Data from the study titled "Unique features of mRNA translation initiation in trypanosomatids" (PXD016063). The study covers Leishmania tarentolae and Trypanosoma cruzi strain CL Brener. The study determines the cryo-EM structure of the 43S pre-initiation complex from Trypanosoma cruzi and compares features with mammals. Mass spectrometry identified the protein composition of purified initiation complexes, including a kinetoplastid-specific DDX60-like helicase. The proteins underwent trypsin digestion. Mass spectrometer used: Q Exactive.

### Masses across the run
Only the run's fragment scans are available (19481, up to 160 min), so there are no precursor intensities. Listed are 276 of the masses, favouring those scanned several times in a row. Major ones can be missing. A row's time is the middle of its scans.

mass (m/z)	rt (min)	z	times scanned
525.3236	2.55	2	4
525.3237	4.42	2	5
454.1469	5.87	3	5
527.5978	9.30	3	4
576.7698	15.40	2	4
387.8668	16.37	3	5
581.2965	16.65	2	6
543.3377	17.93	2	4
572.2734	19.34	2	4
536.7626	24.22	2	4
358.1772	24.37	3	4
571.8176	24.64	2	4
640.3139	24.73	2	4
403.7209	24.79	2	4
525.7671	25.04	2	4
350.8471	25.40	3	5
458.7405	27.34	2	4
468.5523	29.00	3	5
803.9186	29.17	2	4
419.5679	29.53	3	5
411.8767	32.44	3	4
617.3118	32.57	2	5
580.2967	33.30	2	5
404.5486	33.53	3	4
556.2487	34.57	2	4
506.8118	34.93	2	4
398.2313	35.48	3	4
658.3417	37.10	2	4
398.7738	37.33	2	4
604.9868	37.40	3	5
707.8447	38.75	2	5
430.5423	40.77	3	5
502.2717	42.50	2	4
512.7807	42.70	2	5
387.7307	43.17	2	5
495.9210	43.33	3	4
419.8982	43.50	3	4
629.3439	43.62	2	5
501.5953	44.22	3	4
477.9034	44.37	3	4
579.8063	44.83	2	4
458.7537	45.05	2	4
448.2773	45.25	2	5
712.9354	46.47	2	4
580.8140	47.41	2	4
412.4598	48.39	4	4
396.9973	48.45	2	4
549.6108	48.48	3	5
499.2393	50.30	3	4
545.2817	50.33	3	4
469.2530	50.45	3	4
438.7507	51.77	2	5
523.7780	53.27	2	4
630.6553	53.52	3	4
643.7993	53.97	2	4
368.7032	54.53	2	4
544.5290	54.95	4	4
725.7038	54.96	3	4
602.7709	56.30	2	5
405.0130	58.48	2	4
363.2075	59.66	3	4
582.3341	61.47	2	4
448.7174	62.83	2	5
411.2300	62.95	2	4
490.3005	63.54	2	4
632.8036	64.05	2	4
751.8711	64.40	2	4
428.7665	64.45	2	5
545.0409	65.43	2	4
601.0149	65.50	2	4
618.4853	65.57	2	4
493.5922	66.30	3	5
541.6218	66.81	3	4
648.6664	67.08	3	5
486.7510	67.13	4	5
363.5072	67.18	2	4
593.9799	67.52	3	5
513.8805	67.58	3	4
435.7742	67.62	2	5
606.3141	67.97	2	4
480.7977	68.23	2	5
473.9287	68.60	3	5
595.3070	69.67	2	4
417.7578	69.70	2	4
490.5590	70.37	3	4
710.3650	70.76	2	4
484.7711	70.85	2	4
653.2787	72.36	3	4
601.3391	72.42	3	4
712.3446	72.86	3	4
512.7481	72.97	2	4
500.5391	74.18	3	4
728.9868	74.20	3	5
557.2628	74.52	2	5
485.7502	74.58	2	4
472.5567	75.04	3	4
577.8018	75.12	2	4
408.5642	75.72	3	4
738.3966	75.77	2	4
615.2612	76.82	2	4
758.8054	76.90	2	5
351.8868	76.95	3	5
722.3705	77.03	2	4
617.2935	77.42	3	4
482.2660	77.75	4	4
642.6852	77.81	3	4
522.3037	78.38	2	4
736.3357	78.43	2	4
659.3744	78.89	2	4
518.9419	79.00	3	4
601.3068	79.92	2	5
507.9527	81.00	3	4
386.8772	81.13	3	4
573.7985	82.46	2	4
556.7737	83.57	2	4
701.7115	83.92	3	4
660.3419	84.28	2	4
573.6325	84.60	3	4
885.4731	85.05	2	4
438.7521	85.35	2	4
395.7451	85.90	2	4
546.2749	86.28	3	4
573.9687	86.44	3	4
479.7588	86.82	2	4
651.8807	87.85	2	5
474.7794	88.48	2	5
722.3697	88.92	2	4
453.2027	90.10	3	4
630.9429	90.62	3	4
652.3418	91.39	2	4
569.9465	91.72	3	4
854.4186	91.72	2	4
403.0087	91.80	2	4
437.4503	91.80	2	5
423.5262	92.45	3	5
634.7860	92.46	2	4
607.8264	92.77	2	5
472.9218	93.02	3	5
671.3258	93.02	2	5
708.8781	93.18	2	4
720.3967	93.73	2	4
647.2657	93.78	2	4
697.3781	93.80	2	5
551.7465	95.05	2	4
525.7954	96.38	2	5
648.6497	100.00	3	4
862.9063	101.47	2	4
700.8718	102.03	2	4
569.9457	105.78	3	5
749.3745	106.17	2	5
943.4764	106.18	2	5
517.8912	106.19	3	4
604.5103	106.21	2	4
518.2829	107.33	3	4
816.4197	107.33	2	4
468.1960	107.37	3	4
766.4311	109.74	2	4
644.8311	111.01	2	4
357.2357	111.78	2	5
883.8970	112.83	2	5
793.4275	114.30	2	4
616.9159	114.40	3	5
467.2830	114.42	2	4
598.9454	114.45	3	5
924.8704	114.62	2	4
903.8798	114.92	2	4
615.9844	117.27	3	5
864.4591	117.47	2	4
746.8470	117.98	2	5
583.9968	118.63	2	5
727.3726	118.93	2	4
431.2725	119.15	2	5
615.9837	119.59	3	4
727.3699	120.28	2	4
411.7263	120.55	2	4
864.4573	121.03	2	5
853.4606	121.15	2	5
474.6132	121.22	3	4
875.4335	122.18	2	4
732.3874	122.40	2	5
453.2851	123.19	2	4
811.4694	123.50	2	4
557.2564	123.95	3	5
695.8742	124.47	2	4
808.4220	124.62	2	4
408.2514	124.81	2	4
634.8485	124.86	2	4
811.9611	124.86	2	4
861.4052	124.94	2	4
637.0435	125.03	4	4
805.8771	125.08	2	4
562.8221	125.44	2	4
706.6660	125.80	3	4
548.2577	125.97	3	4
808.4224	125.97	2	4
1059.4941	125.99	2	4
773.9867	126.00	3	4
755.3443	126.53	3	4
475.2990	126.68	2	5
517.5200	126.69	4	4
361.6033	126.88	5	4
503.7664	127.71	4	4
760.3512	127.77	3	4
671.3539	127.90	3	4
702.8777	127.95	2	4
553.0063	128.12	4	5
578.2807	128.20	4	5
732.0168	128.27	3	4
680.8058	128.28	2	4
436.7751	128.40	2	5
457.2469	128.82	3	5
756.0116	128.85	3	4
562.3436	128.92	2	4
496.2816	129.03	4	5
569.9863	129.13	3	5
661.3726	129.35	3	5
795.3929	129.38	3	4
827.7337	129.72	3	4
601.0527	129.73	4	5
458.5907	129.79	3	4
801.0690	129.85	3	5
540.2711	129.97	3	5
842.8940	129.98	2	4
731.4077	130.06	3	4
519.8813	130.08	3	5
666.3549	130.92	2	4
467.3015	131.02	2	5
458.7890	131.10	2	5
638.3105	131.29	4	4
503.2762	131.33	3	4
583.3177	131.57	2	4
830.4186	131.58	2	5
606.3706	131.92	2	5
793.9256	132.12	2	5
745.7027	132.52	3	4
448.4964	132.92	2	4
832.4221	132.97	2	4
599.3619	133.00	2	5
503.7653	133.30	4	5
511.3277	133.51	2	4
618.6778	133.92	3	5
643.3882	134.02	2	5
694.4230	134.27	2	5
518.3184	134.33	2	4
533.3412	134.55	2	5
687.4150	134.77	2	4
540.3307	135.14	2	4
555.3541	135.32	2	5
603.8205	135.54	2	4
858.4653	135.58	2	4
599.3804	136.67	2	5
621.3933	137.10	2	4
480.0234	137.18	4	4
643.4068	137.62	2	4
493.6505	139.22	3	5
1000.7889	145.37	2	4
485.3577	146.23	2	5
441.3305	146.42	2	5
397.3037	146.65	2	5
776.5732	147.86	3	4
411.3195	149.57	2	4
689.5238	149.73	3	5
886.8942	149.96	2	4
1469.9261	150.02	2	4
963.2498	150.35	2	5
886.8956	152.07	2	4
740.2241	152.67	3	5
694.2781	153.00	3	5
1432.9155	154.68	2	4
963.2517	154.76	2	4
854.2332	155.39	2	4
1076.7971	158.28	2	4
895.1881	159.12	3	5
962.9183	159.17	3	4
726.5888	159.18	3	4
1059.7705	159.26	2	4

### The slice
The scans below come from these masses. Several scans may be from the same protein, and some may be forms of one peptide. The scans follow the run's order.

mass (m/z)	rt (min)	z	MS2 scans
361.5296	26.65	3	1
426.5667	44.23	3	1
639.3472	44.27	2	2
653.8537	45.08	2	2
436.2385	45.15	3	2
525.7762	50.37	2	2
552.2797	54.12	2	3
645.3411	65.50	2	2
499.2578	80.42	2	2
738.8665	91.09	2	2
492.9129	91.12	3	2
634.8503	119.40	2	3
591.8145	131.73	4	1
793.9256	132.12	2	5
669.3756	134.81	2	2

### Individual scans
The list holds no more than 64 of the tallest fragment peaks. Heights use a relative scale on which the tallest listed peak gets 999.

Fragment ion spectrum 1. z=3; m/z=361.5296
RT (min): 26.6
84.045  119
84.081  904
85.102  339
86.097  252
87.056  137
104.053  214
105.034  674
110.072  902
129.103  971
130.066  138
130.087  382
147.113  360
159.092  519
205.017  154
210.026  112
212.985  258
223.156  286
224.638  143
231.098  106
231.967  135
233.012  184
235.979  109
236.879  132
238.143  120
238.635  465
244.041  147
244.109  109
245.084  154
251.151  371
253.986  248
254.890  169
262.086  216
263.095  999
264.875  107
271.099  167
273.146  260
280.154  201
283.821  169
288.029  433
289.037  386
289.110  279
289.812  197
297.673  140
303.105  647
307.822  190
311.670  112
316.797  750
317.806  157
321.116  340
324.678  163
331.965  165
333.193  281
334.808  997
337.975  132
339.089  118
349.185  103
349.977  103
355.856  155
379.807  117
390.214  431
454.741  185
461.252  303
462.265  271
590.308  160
Candidate: HLKNEAGWK
Confidence in the match: 99%
Protein: ATP-dependent DEAD/H RNA helicase (ECC02_001815, A0A7J6YGP3, Trypanosoma cruzi)
Peak annotations:
84.045  119 "Imm-E-H2O"
84.081  904 "Imm-K-NH3"
85.102  339 "?"
86.097  252 "Imm-L/I"
87.056  137 "Imm-N"
104.053  214 "?"
105.034  674 "?"
110.072  902 "Imm-H"
129.103  971 "y1-H2O"
130.066  138 "?"
130.087  382 "y1-NH3"
147.113  360 "y1"
159.092  519 "Imm-W"
205.017  154 "?"
210.026  112 "?"
212.985  258 "?"
223.156  286 "a2"
224.638  143 "?"
231.098  106 "?"
231.967  135 "?"
233.012  184 "?"
235.979  109 "?"
236.879  132 "?"
238.143  120 "b4-H2O++"
238.635  465 "b4-NH3++"
244.041  147 "?"
244.109  109 "?"
245.084  154 "?"
251.151  371 "b2"
253.986  248 "?"
254.890  169 "?"
262.086  216 "?"
263.095  999 "?"
264.875  107 "?"
271.099  167 "?"
273.146  260 "?"
280.154  201 "?"
283.821  169 "?"
288.029  433 "?"
289.037  386 "?"
289.110  279 "?"
289.812  197 "?"
297.673  140 "?"
303.105  647 "?"
307.822  190 "?"
311.670  112 "b5++"
316.797  750 "?"
317.806  157 "?"
321.116  340 "?"
324.678  163 "?"
331.965  165 "?"
333.193  281 "y2"
334.808  997 "?"
337.975  132 "?"
339.089  118 "?"
349.185  103 "?"
349.977  103 "?"
355.856  155 "precursor-NH3+++"
379.807  117 "?"
390.214  431 "y3"
454.741  185 "?"
461.252  303 "y4"
462.265  271 "?"
590.308  160 "?"

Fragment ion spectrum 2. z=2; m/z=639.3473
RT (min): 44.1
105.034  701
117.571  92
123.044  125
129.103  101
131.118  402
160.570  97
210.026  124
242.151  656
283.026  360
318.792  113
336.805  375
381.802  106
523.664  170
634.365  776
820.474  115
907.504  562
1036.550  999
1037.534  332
Candidate: LQESSVPYKAR
Confidence in the match: 90%
Protein: ATP-dependent DEAD/H RNA helicase (ECC02_001815, A0A7J6YGP3, Trypanosoma cruzi)
Peak annotations:
105.034  701 "?"
117.571  92 "?"
123.044  125 "?"
129.103  101 "?"
131.118  402 "?"
160.570  97 "?"
210.026  124 "?"
242.151  656 "b2"
283.026  360 "?"
318.792  113 "?"
336.805  375 "?"
381.802  106 "?"
523.664  170 "?"
634.365  776 "y5"
820.474  115 "y7"
907.504  562 "y8"
1036.550  999 "y9"
1037.534  332 "?"

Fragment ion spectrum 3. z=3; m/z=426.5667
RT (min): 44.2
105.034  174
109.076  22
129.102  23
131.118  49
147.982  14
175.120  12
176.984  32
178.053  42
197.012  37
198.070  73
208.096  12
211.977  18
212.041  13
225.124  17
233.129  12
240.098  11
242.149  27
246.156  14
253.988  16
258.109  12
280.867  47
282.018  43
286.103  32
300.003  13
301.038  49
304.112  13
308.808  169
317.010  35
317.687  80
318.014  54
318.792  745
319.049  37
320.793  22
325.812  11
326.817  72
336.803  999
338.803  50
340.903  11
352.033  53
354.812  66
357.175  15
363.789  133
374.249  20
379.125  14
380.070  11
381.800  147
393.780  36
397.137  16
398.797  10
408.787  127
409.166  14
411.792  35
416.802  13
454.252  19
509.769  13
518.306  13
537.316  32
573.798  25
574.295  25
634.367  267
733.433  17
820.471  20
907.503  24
The same neutral mass as scan 2, at another charge and at about the same time. The peaks in common include scan 2's b2, y5, y7 and y8.
Candidate: LQESSVPYKAR
Confidence in the match: 90%
Protein: ATP-dependent DEAD/H RNA helicase (ECC02_001815, A0A7J6YGP3, Trypanosoma cruzi)
Peak annotations:
105.034  174 "?"
109.076  22 "?"
129.102  23 "?"
131.118  49 "?"
147.982  14 "?"
175.120  12 "y1"
176.984  32 "?"
178.053  42 "?"
197.012  37 "?"
198.070  73 "?"
208.096  12 "?"
211.977  18 "?"
212.041  13 "?"
225.124  17 "b2-NH3"
233.129  12 "?"
240.098  11 "?"
242.149  27 "b2"
246.156  14 "y2"
253.988  16 "?"
258.109  12 "?"
280.867  47 "?"
282.018  43 "?"
286.103  32 "?"
300.003  13 "?"
301.038  49 "?"
304.112  13 "?"
308.808  169 "?"
317.010  35 "?"
317.687  80 "y5++"
318.014  54 "?"
318.792  745 "?"
319.049  37 "?"
320.793  22 "?"
325.812  11 "?"
326.817  72 "?"
336.803  999 "?"
338.803  50 "?"
340.903  11 "?"
352.033  53 "?"
354.812  66 "?"
357.175  15 "?"
363.789  133 "?"
374.249  20 "y3"
379.125  14 "?"
380.070  11 "?"
381.800  147 "?"
393.780  36 "?"
397.137  16 "?"
398.797  10 "?"
408.787  127 "?"
409.166  14 "?"
411.792  35 "?"
416.802  13 "?"
454.252  19 "y8++"
509.769  13 "y9-H2O++"
518.306  13 "?"
537.316  32 "y4"
573.798  25 "y10-H2O++"
574.295  25 "y10-NH3++"
634.367  267 "y5"
733.433  17 "y6"
820.471  20 "y7"
907.503  24 "y8"

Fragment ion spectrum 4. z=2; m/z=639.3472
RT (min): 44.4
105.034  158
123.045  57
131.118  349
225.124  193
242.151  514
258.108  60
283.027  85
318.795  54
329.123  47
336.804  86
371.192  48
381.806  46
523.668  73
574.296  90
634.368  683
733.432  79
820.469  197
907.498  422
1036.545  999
The same precursor as scan 2 and at about the same time. The peaks in common include that scan's b2, y5, y7, y8 and y9.
Candidate: LQESSVPYKAR
Confidence in the match: 99%
Protein: ATP-dependent DEAD/H RNA helicase (ECC02_001815, A0A7J6YGP3, Trypanosoma cruzi)
Peak annotations:
105.034  158 "?"
123.045  57 "?"
131.118  349 "?"
225.124  193 "b2-NH3"
242.151  514 "b2"
258.108  60 "QE internal"
283.027  85 "?"
318.795  54 "?"
329.123  47 "?"
336.804  86 "?"
371.192  48 "b3"
381.806  46 "?"
523.668  73 "?"
574.296  90 "y10-NH3++"
634.368  683 "y5"
733.432  79 "y6"
820.469  197 "y7"
907.498  422 "y8"
1036.545  999 "y9"

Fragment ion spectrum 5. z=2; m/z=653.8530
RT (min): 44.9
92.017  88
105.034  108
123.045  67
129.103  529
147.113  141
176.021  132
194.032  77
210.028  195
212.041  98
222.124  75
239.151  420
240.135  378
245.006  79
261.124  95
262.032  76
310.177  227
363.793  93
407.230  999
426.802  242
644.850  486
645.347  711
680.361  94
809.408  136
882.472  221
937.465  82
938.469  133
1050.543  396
Candidate: QKLQESSVPYK
Confidence in the match: 99%
Protein: ATP-dependent DEAD/H RNA helicase (ECC02_001815, A0A7J6YGP3, Trypanosoma cruzi)
Peak annotations:
92.017  88 "?"
105.034  108 "?"
123.045  67 "?"
129.103  529 "y1-H2O"
147.113  141 "y1"
176.021  132 "?"
194.032  77 "?"
210.028  195 "?"
212.041  98 "?"
222.124  75 "?"
239.151  420 "b2-H2O"
240.135  378 "b2-NH3"
245.006  79 "?"
261.124  95 "PY internal"
262.032  76 "?"
310.177  227 "y2"
363.793  93 "?"
407.230  999 "y3"
426.802  242 "?"
644.850  486 "precursor-H2O++"
645.347  711 "precursor-NH3++"
680.361  94 "y6"
809.408  136 "y7"
882.472  221 "b8-H2O"
937.465  82 "y8"
938.469  133 "?"
1050.543  396 "y9"

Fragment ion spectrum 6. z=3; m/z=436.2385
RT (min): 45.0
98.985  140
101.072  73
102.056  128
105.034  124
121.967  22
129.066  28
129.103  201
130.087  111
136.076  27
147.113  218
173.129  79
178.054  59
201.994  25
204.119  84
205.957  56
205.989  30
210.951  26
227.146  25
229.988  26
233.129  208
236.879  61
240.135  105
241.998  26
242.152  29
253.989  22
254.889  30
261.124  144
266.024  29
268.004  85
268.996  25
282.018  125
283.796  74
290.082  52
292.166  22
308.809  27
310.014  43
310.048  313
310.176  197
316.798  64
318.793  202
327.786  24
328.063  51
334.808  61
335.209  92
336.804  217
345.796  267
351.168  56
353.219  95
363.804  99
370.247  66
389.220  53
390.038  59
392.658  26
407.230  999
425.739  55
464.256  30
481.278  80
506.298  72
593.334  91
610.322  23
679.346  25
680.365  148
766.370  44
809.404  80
The same neutral mass as scan 5, at another charge and at about the same time. The peaks in common include scan 5's y1, y2, y3, y6 and y7.
Candidate: QKLQESSVPYK
Confidence in the match: 99%
Protein: ATP-dependent DEAD/H RNA helicase (ECC02_001815, A0A7J6YGP3, Trypanosoma cruzi)
Peak annotations:
98.985  140 "?"
101.072  73 "a1"
102.056  128 "Imm-E"
105.034  124 "?"
121.967  22 "?"
129.066  28 "?"
129.103  201 "y1-H2O"
130.087  111 "y1-NH3"
136.076  27 "Imm-Y"
147.113  218 "y1"
173.129  79 "?"
178.054  59 "?"
201.994  25 "?"
204.119  84 "y3++"
205.957  56 "?"
205.989  30 "?"
210.951  26 "?"
227.146  25 "?"
229.988  26 "?"
233.129  208 "?"
236.879  61 "?"
240.135  105 "b2-NH3"
241.998  26 "?"
242.152  29 "?"
253.989  22 "?"
254.889  30 "?"
261.124  144 "?"
266.024  29 "?"
268.004  85 "?"
268.996  25 "?"
282.018  125 "?"
283.796  74 "?"
290.082  52 "?"
292.166  22 "y2-H2O"
308.809  27 "?"
310.014  43 "?"
310.048  313 "?"
310.176  197 "y2"
316.798  64 "?"
318.793  202 "?"
327.786  24 "?"
328.063  51 "?"
334.808  61 "?"
335.209  92 "?"
336.804  217 "?"
345.796  267 "?"
351.168  56 "?"
353.219  95 "b3-NH3"
363.804  99 "?"
370.247  66 "b3"
389.220  53 "y3-H2O"
390.038  59 "?"
392.658  26 "?"
407.230  999 "y3"
425.739  55 "?"
464.256  30 "?"
481.278  80 "b4-NH3"
506.298  72 "y4"
593.334  91 "y5"
610.322  23 "b5-NH3"
679.346  25 "?"
680.365  148 "y6"
766.370  44 "?"
809.404  80 "y7"

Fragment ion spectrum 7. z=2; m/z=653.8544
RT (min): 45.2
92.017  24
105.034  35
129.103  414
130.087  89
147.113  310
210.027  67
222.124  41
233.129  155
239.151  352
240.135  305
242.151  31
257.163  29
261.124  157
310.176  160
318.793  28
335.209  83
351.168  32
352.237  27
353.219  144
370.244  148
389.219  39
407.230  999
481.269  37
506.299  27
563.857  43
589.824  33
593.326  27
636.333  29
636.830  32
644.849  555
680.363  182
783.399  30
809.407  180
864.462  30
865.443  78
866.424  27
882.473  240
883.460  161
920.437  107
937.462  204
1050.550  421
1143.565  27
Same neutral mass as scan 6, in a different charge state and at about the same time. Shared peaks include scan 6's b3, y1, y2, y3, y4, y5, y6 and y7.
Candidate: QKLQESSVPYK
Confidence in the match: 99%
Protein: ATP-dependent DEAD/H RNA helicase (ECC02_001815, A0A7J6YGP3, Trypanosoma cruzi)
Peak annotations:
92.017  24 "?"
105.034  35 "?"
129.103  414 "y1-H2O"
130.087  89 "y1-NH3"
147.113  310 "y1"
210.027  67 "?"
222.124  41 "?"
233.129  155 "PY-CO internal"
239.151  352 "b2-H2O"
240.135  305 "b2-NH3"
242.151  31 "LQ internal"
257.163  29 "b2"
261.124  157 "PY internal"
310.176  160 "y2"
318.793  28 "?"
335.209  83 "?"
351.168  32 "?"
352.237  27 "b3-H2O"
353.219  144 "b3-NH3"
370.244  148 "b3"
389.219  39 "y3-H2O"
407.230  999 "y3"
481.269  37 "?"
506.299  27 "y4"
563.857  43 "?"
589.824  33 "y10++"
593.326  27 "y5"
636.333  29 "?"
636.830  32 "?"
644.849  555 "precursor-H2O++"
680.363  182 "y6"
783.399  30 "b7-H2O"
809.407  180 "y7"
864.462  30 "?"
865.443  78 "?"
866.424  27 "?"
882.473  240 "b8-H2O"
883.460  161 "b8-NH3"
920.437  107 "y8-NH3"
937.462  204 "y8"
1050.550  421 "y9"
1143.565  27 "b10-NH3"

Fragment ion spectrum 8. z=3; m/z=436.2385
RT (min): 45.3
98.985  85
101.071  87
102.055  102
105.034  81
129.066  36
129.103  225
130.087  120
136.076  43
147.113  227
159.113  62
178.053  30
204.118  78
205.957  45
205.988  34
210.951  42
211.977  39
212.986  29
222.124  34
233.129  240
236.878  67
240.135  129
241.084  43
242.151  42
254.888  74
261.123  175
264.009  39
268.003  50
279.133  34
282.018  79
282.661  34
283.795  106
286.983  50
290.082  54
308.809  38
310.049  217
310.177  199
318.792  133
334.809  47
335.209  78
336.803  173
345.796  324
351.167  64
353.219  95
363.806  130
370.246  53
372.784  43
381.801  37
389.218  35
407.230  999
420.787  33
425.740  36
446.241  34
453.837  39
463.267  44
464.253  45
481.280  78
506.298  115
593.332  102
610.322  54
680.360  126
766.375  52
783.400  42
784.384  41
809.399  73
The same precursor as scan 6 and at about the same time. Recurring here: scan 6's y1, y2, y3, y3++, y4, y5, y6 and y7.
Candidate: QKLQESSVPYK
Confidence in the match: 99%
Protein: ATP-dependent DEAD/H RNA helicase (ECC02_001815, A0A7J6YGP3, Trypanosoma cruzi)
Peak annotations:
98.985  85 "?"
101.071  87 "a1"
102.055  102 "Imm-E"
105.034  81 "?"
129.066  36 "?"
129.103  225 "y1-H2O"
130.087  120 "y1-NH3"
136.076  43 "Imm-Y"
147.113  227 "y1"
159.113  62 "?"
178.053  30 "?"
204.118  78 "y3++"
205.957  45 "?"
205.988  34 "?"
210.951  42 "?"
211.977  39 "?"
212.986  29 "?"
222.124  34 "?"
233.129  240 "PY-CO internal"
236.878  67 "?"
240.135  129 "b2-NH3"
241.084  43 "?"
242.151  42 "LQ internal"
254.888  74 "?"
261.123  175 "PY internal"
264.009  39 "?"
268.003  50 "?"
279.133  34 "?"
282.018  79 "?"
282.661  34 "?"
283.795  106 "?"
286.983  50 "?"
290.082  54 "?"
308.809  38 "?"
310.049  217 "?"
310.177  199 "y2"
318.792  133 "?"
334.809  47 "?"
335.209  78 "?"
336.803  173 "?"
345.796  324 "?"
351.167  64 "?"
353.219  95 "b3-NH3"
363.806  130 "?"
370.246  53 "b3"
372.784  43 "?"
381.801  37 "?"
389.218  35 "y3-H2O"
407.230  999 "y3"
420.787  33 "?"
425.740  36 "?"
446.241  34 "?"
453.837  39 "?"
463.267  44 "?"
464.253  45 "?"
481.280  78 "b4-NH3"
506.298  115 "y4"
593.332  102 "y5"
610.322  54 "b5-NH3"
680.360  126 "y6"
766.375  52 "?"
783.400  42 "b7-H2O"
784.384  41 "b7-NH3"
809.399  73 "y7"

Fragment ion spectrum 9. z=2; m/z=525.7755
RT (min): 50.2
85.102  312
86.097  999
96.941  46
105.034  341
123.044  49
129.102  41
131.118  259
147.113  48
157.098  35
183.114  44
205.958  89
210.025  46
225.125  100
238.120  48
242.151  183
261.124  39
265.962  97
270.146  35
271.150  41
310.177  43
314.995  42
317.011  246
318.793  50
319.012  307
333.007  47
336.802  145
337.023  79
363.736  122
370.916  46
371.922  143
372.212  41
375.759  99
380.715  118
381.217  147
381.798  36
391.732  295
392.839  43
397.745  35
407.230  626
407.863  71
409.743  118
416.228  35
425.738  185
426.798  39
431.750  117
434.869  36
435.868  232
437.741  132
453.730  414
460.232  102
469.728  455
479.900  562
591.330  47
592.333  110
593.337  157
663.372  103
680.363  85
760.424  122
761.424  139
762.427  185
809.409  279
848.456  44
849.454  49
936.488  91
Against scan 3, this peptide measures about 227.14 Da lighter. Shared peaks include that scan's b2. Moved by the same mass: scan 3's y3 to 147.113 (y1 here), y4 to 310.177 (y2 here), y5 to 407.230 (y3 here), y7 to 593.337 (y5 here), y8 to 680.363 (y6 here).
Candidate: LQESSVPYK
Confidence in the match: 99%
Protein: ATP-dependent DEAD/H RNA helicase (ECC02_001815, A0A7J6YGP3, Trypanosoma cruzi)
Peak annotations:
85.102  312 "?"
86.097  999 "Imm-L/I"
96.941  46 "?"
105.034  341 "?"
123.044  49 "?"
129.102  41 "y1-H2O"
131.118  259 "?"
147.113  48 "y1"
157.098  35 "?"
183.114  44 "?"
205.958  89 "?"
210.025  46 "?"
225.125  100 "b2-NH3"
238.120  48 "?"
242.151  183 "b2"
261.124  39 "?"
265.962  97 "?"
270.146  35 "?"
271.150  41 "?"
310.177  43 "y2"
314.995  42 "?"
317.011  246 "?"
318.793  50 "?"
319.012  307 "?"
333.007  47 "?"
336.802  145 "?"
337.023  79 "?"
363.736  122 "?"
370.916  46 "?"
371.922  143 "?"
372.212  41 "?"
375.759  99 "?"
380.715  118 "?"
381.217  147 "?"
381.798  36 "?"
391.732  295 "?"
392.839  43 "?"
397.745  35 "?"
407.230  626 "y3"
407.863  71 "?"
409.743  118 "?"
416.228  35 "?"
425.738  185 "?"
426.798  39 "?"
431.750  117 "?"
434.869  36 "?"
435.868  232 "?"
437.741  132 "?"
453.730  414 "?"
460.232  102 "y8-H2O++"
469.728  455 "?"
479.900  562 "?"
591.330  47 "?"
592.333  110 "?"
593.337  157 "y5"
663.372  103 "?"
680.363  85 "y6"
760.424  122 "?"
761.424  139 "?"
762.427  185 "?"
809.409  279 "y7"
848.456  44 "?"
849.454  49 "?"
936.488  91 "?"

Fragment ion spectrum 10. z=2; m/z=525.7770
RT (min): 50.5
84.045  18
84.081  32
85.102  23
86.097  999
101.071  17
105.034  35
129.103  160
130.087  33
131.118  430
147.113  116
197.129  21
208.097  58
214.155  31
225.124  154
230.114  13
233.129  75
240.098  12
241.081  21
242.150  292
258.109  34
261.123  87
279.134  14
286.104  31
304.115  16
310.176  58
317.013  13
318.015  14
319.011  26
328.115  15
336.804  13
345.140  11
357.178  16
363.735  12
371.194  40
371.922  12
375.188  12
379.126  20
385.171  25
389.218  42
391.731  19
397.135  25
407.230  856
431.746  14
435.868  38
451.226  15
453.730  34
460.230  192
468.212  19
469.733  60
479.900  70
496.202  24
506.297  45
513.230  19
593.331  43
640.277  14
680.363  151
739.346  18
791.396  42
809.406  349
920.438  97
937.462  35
Same precursor as scan 9 and at about the same time. The peaks in common include that scan's b2, y1, y2, y3, y5, y6 and y7.
Candidate: LQESSVPYK
Confidence in the match: 99%
Protein: ATP-dependent DEAD/H RNA helicase (ECC02_001815, A0A7J6YGP3, Trypanosoma cruzi)
Peak annotations:
84.045  18 "Imm-E-H2O"
84.081  32 "Imm-K-NH3"
85.102  23 "?"
86.097  999 "Imm-L/I"
101.071  17 "Imm-Q"
105.034  35 "?"
129.103  160 "y1-H2O"
130.087  33 "y1-NH3"
131.118  430 "?"
147.113  116 "y1"
197.129  21 "VP internal"
208.097  58 "?"
214.155  31 "a2"
225.124  154 "b2-NH3"
230.114  13 "QE-CO internal"
233.129  75 "PY-CO internal"
240.098  12 "QE-H2O internal"
241.081  21 "?"
242.150  292 "b2"
258.109  34 "QE internal"
261.123  87 "PY internal"
279.134  14 "?"
286.104  31 "ESS-H2O internal"
304.115  16 "ESS internal"
310.176  58 "y2"
317.013  13 "?"
318.015  14 "?"
319.011  26 "?"
328.115  15 "?"
336.804  13 "?"
345.140  11 "QES internal"
357.178  16 "?"
363.735  12 "?"
371.194  40 "b3"
371.922  12 "?"
375.188  12 "?"
379.126  20 "?"
385.171  25 "?"
389.218  42 "y3-H2O"
391.731  19 "?"
397.135  25 "?"
407.230  856 "y3"
431.746  14 "?"
435.868  38 "?"
451.226  15 "?"
453.730  34 "?"
460.230  192 "y8-H2O++"
468.212  19 "?"
469.733  60 "?"
479.900  70 "?"
496.202  24 "?"
506.297  45 "y4"
513.230  19 "?"
593.331  43 "y5"
640.277  14 "?"
680.363  151 "y6"
739.346  18 "?"
791.396  42 "y7-H2O"
809.406  349 "y7"
920.438  97 "y8-NH3"
937.462  35 "y8"

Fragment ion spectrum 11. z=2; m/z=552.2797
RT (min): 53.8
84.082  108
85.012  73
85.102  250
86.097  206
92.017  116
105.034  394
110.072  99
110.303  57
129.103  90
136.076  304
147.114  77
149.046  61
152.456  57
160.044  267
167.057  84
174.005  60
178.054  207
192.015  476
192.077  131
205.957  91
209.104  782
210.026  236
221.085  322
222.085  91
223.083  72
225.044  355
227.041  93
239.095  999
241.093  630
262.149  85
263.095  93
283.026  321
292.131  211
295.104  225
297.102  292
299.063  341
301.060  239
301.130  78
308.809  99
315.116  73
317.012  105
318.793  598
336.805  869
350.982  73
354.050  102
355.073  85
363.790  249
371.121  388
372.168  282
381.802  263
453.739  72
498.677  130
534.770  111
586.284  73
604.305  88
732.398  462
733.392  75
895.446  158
Candidate: AHYPPLYDK
Confidence in the match: 90%
Protein: ATP-dependent DEAD/H RNA helicase (ECC02_001815, A0A7J6YGP3, Trypanosoma cruzi)
Peak annotations:
84.082  108 "Imm-K-NH3"
85.012  73 "?"
85.102  250 "?"
86.097  206 "Imm-L/I"
92.017  116 "?"
105.034  394 "?"
110.072  99 "Imm-H"
110.303  57 "?"
129.103  90 "y1-H2O"
136.076  304 "Imm-Y"
147.114  77 "y1"
149.046  61 "?"
152.456  57 "?"
160.044  267 "?"
167.057  84 "?"
174.005  60 "?"
178.054  207 "?"
192.015  476 "?"
192.077  131 "?"
205.957  91 "?"
209.104  782 "b2"
210.026  236 "?"
221.085  322 "?"
222.085  91 "?"
223.083  72 "?"
225.044  355 "?"
227.041  93 "?"
239.095  999 "?"
241.093  630 "?"
262.149  85 "?"
263.095  93 "?"
283.026  321 "?"
292.131  211 "?"
295.104  225 "?"
297.102  292 "?"
299.063  341 "?"
301.060  239 "?"
301.130  78 "?"
308.809  99 "?"
315.116  73 "?"
317.012  105 "?"
318.793  598 "?"
336.805  869 "?"
350.982  73 "?"
354.050  102 "?"
355.073  85 "?"
363.790  249 "?"
371.121  388 "?"
372.168  282 "b3"
381.802  263 "?"
453.739  72 "?"
498.677  130 "?"
534.770  111 "?"
586.284  73 "?"
604.305  88 "?"
732.398  462 "y6"
733.392  75 "?"
895.446  158 "?"

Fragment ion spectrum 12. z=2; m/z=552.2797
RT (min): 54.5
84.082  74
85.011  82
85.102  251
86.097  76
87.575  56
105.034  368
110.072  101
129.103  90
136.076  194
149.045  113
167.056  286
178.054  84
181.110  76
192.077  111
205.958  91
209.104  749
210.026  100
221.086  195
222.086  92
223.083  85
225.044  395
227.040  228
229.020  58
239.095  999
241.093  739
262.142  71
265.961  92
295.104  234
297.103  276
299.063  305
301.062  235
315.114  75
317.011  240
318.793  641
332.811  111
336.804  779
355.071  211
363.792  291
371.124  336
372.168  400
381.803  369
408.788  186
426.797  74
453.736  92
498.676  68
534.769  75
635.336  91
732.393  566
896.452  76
The same precursor as scan 11. Shared peaks include scan 11's b2, b3 and y6.
Candidate: AHYPPLYDK
Confidence in the match: 98%
Protein: ATP-dependent DEAD/H RNA helicase (ECC02_001815, A0A7J6YGP3, Trypanosoma cruzi)
Peak annotations:
84.082  74 "Imm-K-NH3"
85.011  82 "?"
85.102  251 "?"
86.097  76 "Imm-L/I"
87.575  56 "?"
105.034  368 "?"
110.072  101 "Imm-H"
129.103  90 "y1-H2O"
136.076  194 "Imm-Y"
149.045  113 "?"
167.056  286 "?"
178.054  84 "?"
181.110  76 "a2"
192.077  111 "?"
205.958  91 "?"
209.104  749 "b2"
210.026  100 "?"
221.086  195 "?"
222.086  92 "?"
223.083  85 "?"
225.044  395 "?"
227.040  228 "?"
229.020  58 "?"
239.095  999 "?"
241.093  739 "?"
262.142  71 "y2"
265.961  92 "?"
295.104  234 "?"
297.103  276 "?"
299.063  305 "?"
301.062  235 "?"
315.114  75 "?"
317.011  240 "?"
318.793  641 "?"
332.811  111 "?"
336.804  779 "?"
355.071  211 "?"
363.792  291 "?"
371.124  336 "?"
372.168  400 "b3"
381.803  369 "?"
408.788  186 "?"
426.797  74 "?"
453.736  92 "?"
498.676  68 "?"
534.769  75 "?"
635.336  91 "y5"
732.393  566 "y6"
896.452  76 "?"

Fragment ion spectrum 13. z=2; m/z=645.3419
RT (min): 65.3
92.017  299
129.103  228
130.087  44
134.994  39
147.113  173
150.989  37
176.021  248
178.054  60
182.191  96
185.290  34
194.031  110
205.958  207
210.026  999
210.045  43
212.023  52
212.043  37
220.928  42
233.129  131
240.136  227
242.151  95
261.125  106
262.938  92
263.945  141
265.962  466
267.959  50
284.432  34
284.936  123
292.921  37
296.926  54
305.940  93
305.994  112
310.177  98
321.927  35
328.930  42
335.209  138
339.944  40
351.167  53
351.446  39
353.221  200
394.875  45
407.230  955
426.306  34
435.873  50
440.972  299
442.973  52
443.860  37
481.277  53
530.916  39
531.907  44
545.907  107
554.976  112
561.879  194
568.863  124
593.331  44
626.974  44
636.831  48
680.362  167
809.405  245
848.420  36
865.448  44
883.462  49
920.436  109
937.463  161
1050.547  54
Against scan 5, the neutral mass is about 17.02 Da lighter. The peaks in common include that scan's y1, y2, y3, y6, y7, y8 and y9.
Candidate: [Gln->pyro-Glu]-QKLQESSVPYK
Confidence in the match: 99%
Protein: ATP-dependent DEAD/H RNA helicase (ECC02_001815, A0A7J6YGP3, Trypanosoma cruzi)
Peak annotations:
92.017  299 "?"
129.103  228 "y1-H2O"
130.087  44 "y1-NH3"
134.994  39 "?"
147.113  173 "y1"
150.989  37 "?"
176.021  248 "?"
178.054  60 "?"
182.191  96 "?"
185.290  34 "?"
194.031  110 "?"
205.958  207 "?"
210.026  999 "?"
210.045  43 "?"
212.023  52 "?"
212.043  37 "?"
220.928  42 "?"
233.129  131 "?"
240.136  227 "b2"
242.151  95 "?"
261.125  106 "?"
262.938  92 "?"
263.945  141 "?"
265.962  466 "?"
267.959  50 "?"
284.432  34 "?"
284.936  123 "?"
292.921  37 "?"
296.926  54 "?"
305.940  93 "?"
305.994  112 "?"
310.177  98 "y2"
321.927  35 "?"
328.930  42 "?"
335.209  138 "b3-H2O"
339.944  40 "?"
351.167  53 "?"
351.446  39 "?"
353.221  200 "b3"
394.875  45 "?"
407.230  955 "y3"
426.306  34 "?"
435.873  50 "?"
440.972  299 "?"
442.973  52 "?"
443.860  37 "?"
481.277  53 "b4"
530.916  39 "?"
531.907  44 "?"
545.907  107 "?"
554.976  112 "?"
561.879  194 "?"
568.863  124 "?"
593.331  44 "y5"
626.974  44 "?"
636.831  48 "precursor-NH3++"
680.362  167 "y6"
809.405  245 "y7"
848.420  36 "?"
865.448  44 "b8-H2O"
883.462  49 "b8"
920.436  109 "y8-NH3"
937.463  161 "y8"
1050.547  54 "y9"

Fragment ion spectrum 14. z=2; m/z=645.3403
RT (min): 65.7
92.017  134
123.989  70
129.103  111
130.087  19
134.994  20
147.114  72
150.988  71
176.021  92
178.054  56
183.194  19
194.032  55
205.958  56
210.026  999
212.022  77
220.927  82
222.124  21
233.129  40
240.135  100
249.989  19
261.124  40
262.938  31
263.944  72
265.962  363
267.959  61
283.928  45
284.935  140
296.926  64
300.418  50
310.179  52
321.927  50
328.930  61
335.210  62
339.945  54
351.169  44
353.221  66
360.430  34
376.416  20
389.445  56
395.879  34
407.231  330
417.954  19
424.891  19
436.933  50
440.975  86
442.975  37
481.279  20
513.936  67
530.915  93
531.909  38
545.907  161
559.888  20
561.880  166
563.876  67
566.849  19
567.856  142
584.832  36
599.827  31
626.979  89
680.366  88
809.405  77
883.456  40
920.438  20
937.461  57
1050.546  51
Same precursor as scan 13 and at about the same time. The peaks in common include that scan's b8, y1, y2, y3, y6, y7, y8 and y9.
Candidate: [Gln->pyro-Glu]-QKLQESSVPYK
Confidence in the match: 99%
Protein: ATP-dependent DEAD/H RNA helicase (ECC02_001815, A0A7J6YGP3, Trypanosoma cruzi)
Peak annotations:
92.017  134 "?"
123.989  70 "?"
129.103  111 "y1-H2O"
130.087  19 "y1-NH3"
134.994  20 "?"
147.114  72 "y1"
150.988  71 "?"
176.021  92 "?"
178.054  56 "?"
183.194  19 "?"
194.032  55 "?"
205.958  56 "?"
210.026  999 "?"
212.022  77 "?"
220.927  82 "?"
222.124  21 "b2-H2O"
233.129  40 "?"
240.135  100 "b2"
249.989  19 "?"
261.124  40 "?"
262.938  31 "?"
263.944  72 "?"
265.962  363 "?"
267.959  61 "?"
283.928  45 "?"
284.935  140 "?"
296.926  64 "?"
300.418  50 "?"
310.179  52 "y2"
321.927  50 "?"
328.930  61 "?"
335.210  62 "b3-H2O"
339.945  54 "?"
351.169  44 "?"
353.221  66 "b3"
360.430  34 "?"
376.416  20 "?"
389.445  56 "?"
395.879  34 "?"
407.231  330 "y3"
417.954  19 "?"
424.891  19 "?"
436.933  50 "?"
440.975  86 "?"
442.975  37 "?"
481.279  20 "b4"
513.936  67 "?"
530.915  93 "?"
531.909  38 "?"
545.907  161 "?"
559.888  20 "?"
561.880  166 "?"
563.876  67 "?"
566.849  19 "?"
567.856  142 "?"
584.832  36 "?"
599.827  31 "?"
626.979  89 "?"
680.366  88 "y6"
809.405  77 "y7"
883.456  40 "b8"
920.438  20 "y8-NH3"
937.461  57 "y8"
1050.546  51 "y9"

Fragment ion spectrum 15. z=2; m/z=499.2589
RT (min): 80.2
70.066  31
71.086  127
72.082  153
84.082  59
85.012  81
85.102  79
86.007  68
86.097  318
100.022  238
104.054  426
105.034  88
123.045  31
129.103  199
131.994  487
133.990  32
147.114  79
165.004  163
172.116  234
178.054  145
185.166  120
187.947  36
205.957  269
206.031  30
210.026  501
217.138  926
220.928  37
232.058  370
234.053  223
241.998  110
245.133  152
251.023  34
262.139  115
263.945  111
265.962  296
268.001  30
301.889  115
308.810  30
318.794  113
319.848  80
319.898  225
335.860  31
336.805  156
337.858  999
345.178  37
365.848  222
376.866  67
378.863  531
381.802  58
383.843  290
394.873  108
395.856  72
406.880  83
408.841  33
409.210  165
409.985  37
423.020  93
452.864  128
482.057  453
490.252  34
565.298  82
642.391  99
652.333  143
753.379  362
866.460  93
Candidate: MLTSGVFDK
Confidence in the match: 95%
Protein: ATP-dependent DEAD/H RNA helicase (ECC02_001815, A0A7J6YGP3, Trypanosoma cruzi)
Peak annotations:
70.066  31 "?"
71.086  127 "?"
72.082  153 "Imm-V"
84.082  59 "Imm-K-NH3"
85.012  81 "?"
85.102  79 "?"
86.007  68 "?"
86.097  318 "Imm-L/I"
100.022  238 "?"
104.054  426 "Imm-M"
105.034  88 "?"
123.045  31 "?"
129.103  199 "y1-H2O"
131.994  487 "?"
133.990  32 "?"
147.114  79 "y1"
165.004  163 "?"
172.116  234 "?"
178.054  145 "?"
185.166  120 "?"
187.947  36 "?"
205.957  269 "?"
206.031  30 "?"
210.026  501 "?"
217.138  926 "a2"
220.928  37 "?"
232.058  370 "?"
234.053  223 "?"
241.998  110 "?"
245.133  152 "b2"
251.023  34 "?"
262.139  115 "y2"
263.945  111 "?"
265.962  296 "?"
268.001  30 "?"
301.889  115 "?"
308.810  30 "?"
318.794  113 "?"
319.848  80 "?"
319.898  225 "?"
335.860  31 "?"
336.805  156 "?"
337.858  999 "?"
345.178  37 "TSGV internal"
365.848  222 "?"
376.866  67 "?"
378.863  531 "?"
381.802  58 "?"
383.843  290 "?"
394.873  108 "?"
395.856  72 "?"
406.880  83 "?"
408.841  33 "?"
409.210  165 "y3"
409.985  37 "?"
423.020  93 "?"
452.864  128 "?"
482.057  453 "?"
490.252  34 "precursor-H2O++"
565.298  82 "y5"
642.391  99 "?"
652.333  143 "y6"
753.379  362 "y7"
866.460  93 "y8"

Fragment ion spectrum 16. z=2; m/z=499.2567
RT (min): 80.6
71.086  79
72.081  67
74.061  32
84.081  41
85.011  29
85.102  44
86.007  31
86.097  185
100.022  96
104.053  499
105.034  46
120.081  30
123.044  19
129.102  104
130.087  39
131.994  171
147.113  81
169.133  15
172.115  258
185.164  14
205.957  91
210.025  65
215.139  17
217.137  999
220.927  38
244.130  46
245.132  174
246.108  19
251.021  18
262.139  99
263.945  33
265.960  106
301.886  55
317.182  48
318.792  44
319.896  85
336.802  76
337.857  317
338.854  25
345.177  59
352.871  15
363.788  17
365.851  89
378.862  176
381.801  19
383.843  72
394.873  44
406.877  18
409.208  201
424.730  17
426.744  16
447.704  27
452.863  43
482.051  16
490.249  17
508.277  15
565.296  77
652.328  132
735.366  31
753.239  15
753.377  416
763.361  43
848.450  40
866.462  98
Same precursor as scan 15 and at about the same time. The peaks in common include scan 15's b2, y1, y2, y3, y5, y6, y7 and y8.
Candidate: MLTSGVFDK
Confidence in the match: 99%
Protein: ATP-dependent DEAD/H RNA helicase (ECC02_001815, A0A7J6YGP3, Trypanosoma cruzi)
Peak annotations:
71.086  79 "?"
72.081  67 "Imm-V"
74.061  32 "Imm-T"
84.081  41 "Imm-K-NH3"
85.011  29 "?"
85.102  44 "?"
86.007  31 "?"
86.097  185 "Imm-L/I"
100.022  96 "?"
104.053  499 "Imm-M"
105.034  46 "?"
120.081  30 "Imm-F"
123.044  19 "?"
129.102  104 "y1-H2O"
130.087  39 "y1-NH3"
131.994  171 "?"
147.113  81 "y1"
169.133  15 "?"
172.115  258 "?"
185.164  14 "?"
205.957  91 "?"
210.025  65 "?"
215.139  17 "LT internal"
217.137  999 "a2"
220.927  38 "?"
244.130  46 "y2-H2O"
245.132  174 "b2"
246.108  19 "TSG internal"
251.021  18 "?"
262.139  99 "y2"
263.945  33 "?"
265.960  106 "?"
301.886  55 "?"
317.182  48 "?"
318.792  44 "?"
319.896  85 "?"
336.802  76 "?"
337.857  317 "?"
338.854  25 "?"
345.177  59 "TSGV internal"
352.871  15 "?"
363.788  17 "?"
365.851  89 "?"
378.862  176 "?"
381.801  19 "?"
383.843  72 "?"
394.873  44 "?"
406.877  18 "?"
409.208  201 "y3"
424.730  17 "y8-H2O++"
426.744  16 "?"
447.704  27 "?"
452.863  43 "?"
482.051  16 "?"
490.249  17 "precursor-H2O++"
508.277  15 "y4"
565.296  77 "y5"
652.328  132 "y6"
735.366  31 "y7-H2O"
753.239  15 "?"
753.377  416 "y7"
763.361  43 "?"
848.450  40 "y8-H2O"
866.462  98 "y8"

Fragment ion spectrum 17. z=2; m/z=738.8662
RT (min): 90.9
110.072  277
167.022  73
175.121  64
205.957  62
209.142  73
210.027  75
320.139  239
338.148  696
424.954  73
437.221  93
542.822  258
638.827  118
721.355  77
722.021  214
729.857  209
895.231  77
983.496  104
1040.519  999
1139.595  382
Candidate: EAHVGNEGFTFIR
Confidence in the match: 90%
Protein: ATP-dependent DEAD/H RNA helicase (ECC02_001815, A0A7J6YGP3, Trypanosoma cruzi)
Peak annotations:
110.072  277 "Imm-H"
167.022  73 "?"
175.121  64 "y1"
205.957  62 "?"
209.142  73 "?"
210.027  75 "?"
320.139  239 "b3-H2O"
338.148  696 "b3"
424.954  73 "?"
437.221  93 "b4"
542.822  258 "?"
638.827  118 "y11++"
721.355  77 "?"
722.021  214 "?"
729.857  209 "precursor-H2O++"
895.231  77 "?"
983.496  104 "y8"
1040.519  999 "y9"
1139.595  382 "y10"

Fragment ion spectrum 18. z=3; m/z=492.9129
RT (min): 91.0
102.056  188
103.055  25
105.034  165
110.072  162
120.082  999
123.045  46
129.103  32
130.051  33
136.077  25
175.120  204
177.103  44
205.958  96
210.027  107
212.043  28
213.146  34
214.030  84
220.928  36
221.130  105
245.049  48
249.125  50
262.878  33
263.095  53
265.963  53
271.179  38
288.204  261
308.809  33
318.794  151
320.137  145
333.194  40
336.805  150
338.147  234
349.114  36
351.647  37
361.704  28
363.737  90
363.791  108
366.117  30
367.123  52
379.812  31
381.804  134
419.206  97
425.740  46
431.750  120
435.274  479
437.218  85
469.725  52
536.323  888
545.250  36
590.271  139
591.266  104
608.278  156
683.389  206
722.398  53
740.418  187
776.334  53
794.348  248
The same neutral mass as scan 17, in a different charge state and at about the same time. Recurring here: that scan's b3, b4 and y1.
Candidate: EAHVGNEGFTFIR
Confidence in the match: 99%
Protein: ATP-dependent DEAD/H RNA helicase (ECC02_001815, A0A7J6YGP3, Trypanosoma cruzi)
Peak annotations:
102.056  188 "a1"
103.055  25 "?"
105.034  165 "?"
110.072  162 "Imm-H"
120.082  999 "Imm-F"
123.045  46 "?"
129.103  32 "?"
130.051  33 "?"
136.077  25 "?"
175.120  204 "y1"
177.103  44 "?"
205.958  96 "?"
210.027  107 "?"
212.043  28 "?"
213.146  34 "?"
214.030  84 "?"
220.928  36 "?"
221.130  105 "FT-CO internal"
245.049  48 "?"
249.125  50 "FT internal"
262.878  33 "?"
263.095  53 "?"
265.963  53 "?"
271.179  38 "y2-NH3"
288.204  261 "y2"
308.809  33 "?"
318.794  151 "?"
320.137  145 "b3-H2O"
333.194  40 "y5-H2O++"
336.805  150 "?"
338.147  234 "b3"
349.114  36 "?"
351.647  37 "?"
361.704  28 "y6-H2O++"
363.737  90 "?"
363.791  108 "?"
366.117  30 "?"
367.123  52 "?"
379.812  31 "?"
381.804  134 "?"
419.206  97 "b4-H2O"
425.740  46 "?"
431.750  120 "?"
435.274  479 "y3"
437.218  85 "b4"
469.725  52 "?"
536.323  888 "y4"
545.250  36 "?"
590.271  139 "b6-H2O"
591.266  104 "b6-NH3"
608.278  156 "b6"
683.389  206 "y5"
722.398  53 "y6-H2O"
740.418  187 "y6"
776.334  53 "b8-H2O"
794.348  248 "b8"

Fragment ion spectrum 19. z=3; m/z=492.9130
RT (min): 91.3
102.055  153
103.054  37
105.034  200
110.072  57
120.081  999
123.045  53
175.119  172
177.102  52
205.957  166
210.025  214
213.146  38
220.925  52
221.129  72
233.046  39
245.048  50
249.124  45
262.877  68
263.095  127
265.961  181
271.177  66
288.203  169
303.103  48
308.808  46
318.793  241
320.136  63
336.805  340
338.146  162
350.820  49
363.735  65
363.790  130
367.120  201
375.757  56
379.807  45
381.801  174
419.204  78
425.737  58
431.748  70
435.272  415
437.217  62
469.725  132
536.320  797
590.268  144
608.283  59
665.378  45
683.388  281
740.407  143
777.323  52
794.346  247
Same precursor as scan 18 and at about the same time. Shared peaks include that scan's b6, b8, y1, y2, y3, y4, y5 and y6.
Candidate: EAHVGNEGFTFIR
Confidence in the match: 99%
Protein: ATP-dependent DEAD/H RNA helicase (ECC02_001815, A0A7J6YGP3, Trypanosoma cruzi)
Peak annotations:
102.055  153 "a1"
103.054  37 "?"
105.034  200 "?"
110.072  57 "Imm-H"
120.081  999 "Imm-F"
123.045  53 "?"
175.119  172 "y1"
177.102  52 "?"
205.957  166 "?"
210.025  214 "?"
213.146  38 "?"
220.925  52 "?"
221.129  72 "FT-CO internal"
233.046  39 "?"
245.048  50 "?"
249.124  45 "FT internal"
262.877  68 "?"
263.095  127 "?"
265.961  181 "?"
271.177  66 "y2-NH3"
288.203  169 "y2"
303.103  48 "?"
308.808  46 "?"
318.793  241 "?"
320.136  63 "b3-H2O"
336.805  340 "?"
338.146  162 "b3"
350.820  49 "?"
363.735  65 "?"
363.790  130 "?"
367.120  201 "?"
375.757  56 "?"
379.807  45 "?"
381.801  174 "?"
419.204  78 "b4-H2O"
425.737  58 "?"
431.748  70 "?"
435.272  415 "y3"
437.217  62 "b4"
469.725  132 "?"
536.320  797 "y4"
590.268  144 "b6-H2O"
608.283  59 "b6"
665.378  45 "y5-H2O"
683.388  281 "y5"
740.407  143 "y6"
777.323  52 "b8-NH3"
794.346  247 "b8"

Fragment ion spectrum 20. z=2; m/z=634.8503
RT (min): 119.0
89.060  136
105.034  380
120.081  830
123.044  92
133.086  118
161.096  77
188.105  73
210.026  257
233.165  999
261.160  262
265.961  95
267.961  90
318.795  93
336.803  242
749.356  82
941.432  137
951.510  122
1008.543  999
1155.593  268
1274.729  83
Candidate: IFGGGSTEFLLK
Confidence in the match: 70%
Protein: ATP-dependent DEAD/H RNA helicase (ECC02_001815, A0A7J6YGP3, Trypanosoma cruzi), if the peptide is right
Peak annotations:
89.060  136 "?"
105.034  380 "?"
120.081  830 "Imm-F"
123.044  92 "?"
133.086  118 "?"
161.096  77 "?"
188.105  73 "?"
210.026  257 "?"
233.165  999 "a2"
261.160  262 "b2"
265.961  95 "?"
267.961  90 "?"
318.795  93 "?"
336.803  242 "?"
749.356  82 "b8"
941.432  137 "?"
951.510  122 "y9"
1008.543  999 "y10"
1155.593  268 "y11"
1274.729  83 "?"

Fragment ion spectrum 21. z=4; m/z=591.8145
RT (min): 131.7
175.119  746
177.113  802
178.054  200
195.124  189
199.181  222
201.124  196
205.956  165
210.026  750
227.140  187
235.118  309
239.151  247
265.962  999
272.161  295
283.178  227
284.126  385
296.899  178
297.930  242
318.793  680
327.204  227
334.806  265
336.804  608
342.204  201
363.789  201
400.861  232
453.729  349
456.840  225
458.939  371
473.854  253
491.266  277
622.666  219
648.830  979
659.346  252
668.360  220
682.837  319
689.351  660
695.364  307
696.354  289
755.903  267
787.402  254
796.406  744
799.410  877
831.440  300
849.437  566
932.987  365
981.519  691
Candidate: SALLDPAVSTLWEGKTGPTQHR
Confidence in the match: 90%
Protein: ATP-dependent DEAD/H RNA helicase (ECC02_001815, A0A7J6YGP3, Trypanosoma cruzi)
Peak annotations:
175.119  746 "y1"
177.113  802 "?"
178.054  200 "?"
195.124  189 "?"
199.181  222 "?"
201.124  196 "?"
205.956  165 "?"
210.026  750 "?"
227.140  187 "?"
235.118  309 "?"
239.151  247 "?"
265.962  999 "?"
272.161  295 "b3"
283.178  227 "?"
284.126  385 "DPA internal"
296.899  178 "?"
297.930  242 "?"
318.793  680 "?"
327.204  227 "?"
334.806  265 "?"
336.804  608 "?"
342.204  201 "LLD internal"
363.789  201 "?"
400.861  232 "?"
453.729  349 "?"
456.840  225 "?"
458.939  371 "?"
473.854  253 "?"
491.266  277 "y9++"
622.666  219 "?"
648.830  979 "y11++"
659.346  252 "?"
668.360  220 "b7"
682.837  319 "?"
689.351  660 "?"
695.364  307 "y6"
696.354  289 "y12-H2O++"
755.903  267 "y13++"
787.402  254 "?"
796.406  744 "y7"
799.410  877 "y14++"
831.440  300 "?"
849.437  566 "?"
932.987  365 "y17++"
981.519  691 "y9"

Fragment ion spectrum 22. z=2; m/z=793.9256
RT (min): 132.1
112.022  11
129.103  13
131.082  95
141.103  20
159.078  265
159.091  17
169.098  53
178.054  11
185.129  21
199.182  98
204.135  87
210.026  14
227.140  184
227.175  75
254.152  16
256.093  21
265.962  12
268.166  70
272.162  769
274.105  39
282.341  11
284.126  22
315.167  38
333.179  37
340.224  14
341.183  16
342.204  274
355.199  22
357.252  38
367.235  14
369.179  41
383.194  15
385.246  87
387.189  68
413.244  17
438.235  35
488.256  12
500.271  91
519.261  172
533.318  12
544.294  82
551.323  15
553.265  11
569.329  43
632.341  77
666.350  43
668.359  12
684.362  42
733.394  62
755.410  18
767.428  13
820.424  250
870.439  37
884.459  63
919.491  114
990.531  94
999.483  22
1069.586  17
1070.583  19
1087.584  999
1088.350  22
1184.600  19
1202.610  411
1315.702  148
Relative to scan 21, the neutral mass is about 777.39 Da lighter. Shared peaks include that scan's b3 and b7. Moved by the same mass, divided by the ion's charge: that scan's y17++ to 544.294 (y10++ here).
Candidate: SALLDPAVSTLWEGK
Confidence in the match: 99%
Protein: ATP-dependent DEAD/H RNA helicase (ECC02_001815, A0A7J6YGP3, Trypanosoma cruzi)
Peak annotations:
112.022  11 "?"
129.103  13 "y1-H2O"
131.082  95 "a2"
141.103  20 "PA-CO internal"
159.078  265 "b2"
159.091  17 "Imm-W"
169.098  53 "PA internal"
178.054  11 "?"
185.129  21 "AL internal"
199.182  98 "LL-CO internal"
204.135  87 "y2"
210.026  14 "?"
227.140  184 "?"
227.175  75 "LL internal"
254.152  16 "b3-H2O"
256.093  21 "?"
265.962  12 "?"
268.166  70 "PAV internal"
272.162  769 "b3"
274.105  39 "?"
282.341  11 "?"
284.126  22 "DPA internal"
315.167  38 "y3-H2O"
333.179  37 "y3"
340.224  14 "?"
341.183  16 "?"
342.204  274 "LLD internal"
355.199  22 "PAVS internal"
357.252  38 "a4"
367.235  14 "b4-H2O"
369.179  41 "?"
383.194  15 "DPAV internal"
385.246  87 "b4"
387.189  68 "?"
413.244  17 "ALLD internal"
438.235  35 "?"
488.256  12 "STLW internal"
500.271  91 "b5"
519.261  172 "y4"
533.318  12 "?"
544.294  82 "y10++"
551.323  15 "?"
553.265  11 "?"
569.329  43 "PAVSTL internal"
632.341  77 "y5"
666.350  43 "?"
668.359  12 "b7"
684.362  42 "?"
733.394  62 "y6"
755.410  18 "?"
767.428  13 "b8"
820.424  250 "y7"
870.439  37 "?"
884.459  63 "?"
919.491  114 "y8"
990.531  94 "y9"
999.483  22 "?"
1069.586  17 "?"
1070.583  19 "?"
1087.584  999 "y10"
1088.350  22 "?"
1184.600  19 "y11-H2O"
1202.610  411 "y11"
1315.702  148 "y12"

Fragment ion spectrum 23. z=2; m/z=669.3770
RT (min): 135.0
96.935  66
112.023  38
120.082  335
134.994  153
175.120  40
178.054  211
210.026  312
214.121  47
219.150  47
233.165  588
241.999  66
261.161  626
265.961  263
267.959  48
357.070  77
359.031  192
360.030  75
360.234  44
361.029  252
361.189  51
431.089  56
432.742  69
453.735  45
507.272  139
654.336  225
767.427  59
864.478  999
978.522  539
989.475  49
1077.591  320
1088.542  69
Candidate: LFVNPLFFQGR
Confidence in the match: 99%
Protein: ATP-dependent DEAD/H RNA helicase (ECC02_001815, A0A7J6YGP3, Trypanosoma cruzi)
Peak annotations:
96.935  66 "?"
112.023  38 "?"
120.082  335 "Imm-F"
134.994  153 "?"
175.120  40 "y1"
178.054  211 "?"
210.026  312 "?"
214.121  47 "VN internal"
219.150  47 "?"
233.165  588 "a2"
241.999  66 "?"
261.161  626 "b2"
265.961  263 "?"
267.959  48 "?"
357.070  77 "?"
359.031  192 "?"
360.030  75 "?"
360.234  44 "b3"
361.029  252 "?"
361.189  51 "FVN internal"
431.089  56 "?"
432.742  69 "y7++"
453.735  45 "?"
507.272  139 "y4"
654.336  225 "y5"
767.427  59 "y6"
864.478  999 "y7"
978.522  539 "y8"
989.475  49 "?"
1077.591  320 "y9"
1088.542  69 "?"

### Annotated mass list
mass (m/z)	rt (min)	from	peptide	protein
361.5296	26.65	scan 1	HLKNEAGWK	ATP-dependent DEAD/H RNA helicase (A0A7J6YGP3)
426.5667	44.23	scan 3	LQESSVPYKAR	ATP-dependent DEAD/H RNA helicase (A0A7J6YGP3)
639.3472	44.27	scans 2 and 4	LQESSVPYKAR	ATP-dependent DEAD/H RNA helicase (A0A7J6YGP3)
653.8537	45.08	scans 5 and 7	QKLQESSVPYK	ATP-dependent DEAD/H RNA helicase (A0A7J6YGP3)
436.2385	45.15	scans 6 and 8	QKLQESSVPYK	ATP-dependent DEAD/H RNA helicase (A0A7J6YGP3)
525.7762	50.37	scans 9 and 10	LQESSVPYK	ATP-dependent DEAD/H RNA helicase (A0A7J6YGP3)
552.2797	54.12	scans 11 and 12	AHYPPLYDK	ATP-dependent DEAD/H RNA helicase (A0A7J6YGP3)
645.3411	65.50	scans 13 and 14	[Gln->pyro-Glu]-QKLQESSVPYK	ATP-dependent DEAD/H RNA helicase (A0A7J6YGP3)
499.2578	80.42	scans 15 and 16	MLTSGVFDK	ATP-dependent DEAD/H RNA helicase (A0A7J6YGP3)
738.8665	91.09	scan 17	EAHVGNEGFTFIR	ATP-dependent DEAD/H RNA helicase (A0A7J6YGP3)
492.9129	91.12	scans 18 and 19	EAHVGNEGFTFIR	ATP-dependent DEAD/H RNA helicase (A0A7J6YGP3)
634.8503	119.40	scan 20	IFGGGSTEFLLK (uncertain)	ATP-dependent DEAD/H RNA helicase (A0A7J6YGP3), if the peptide is right
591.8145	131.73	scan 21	SALLDPAVSTLWEGKTGPTQHR	ATP-dependent DEAD/H RNA helicase (A0A7J6YGP3)
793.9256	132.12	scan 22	SALLDPAVSTLWEGK	ATP-dependent DEAD/H RNA helicase (A0A7J6YGP3)
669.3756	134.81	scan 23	LFVNPLFFQGR	ATP-dependent DEAD/H RNA helicase (A0A7J6YGP3)

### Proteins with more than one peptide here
- Scans 1, 2, 3, 4, 5, 6, 7, 8, 9, 10, 11, 12, 13, 14, 15, 16, 17, 18, 19, 21, 22 and 23: 10 peptides of ATP-dependent DEAD/H RNA helicase (ECC02_001815, A0A7J6YGP3, Trypanosoma cruzi). These scans cover residues 1751-1759, 1769-1779, 1829-1859, 1893-1914 and 1984-1996 of its 2174 residues. Scan 20 may belong here too.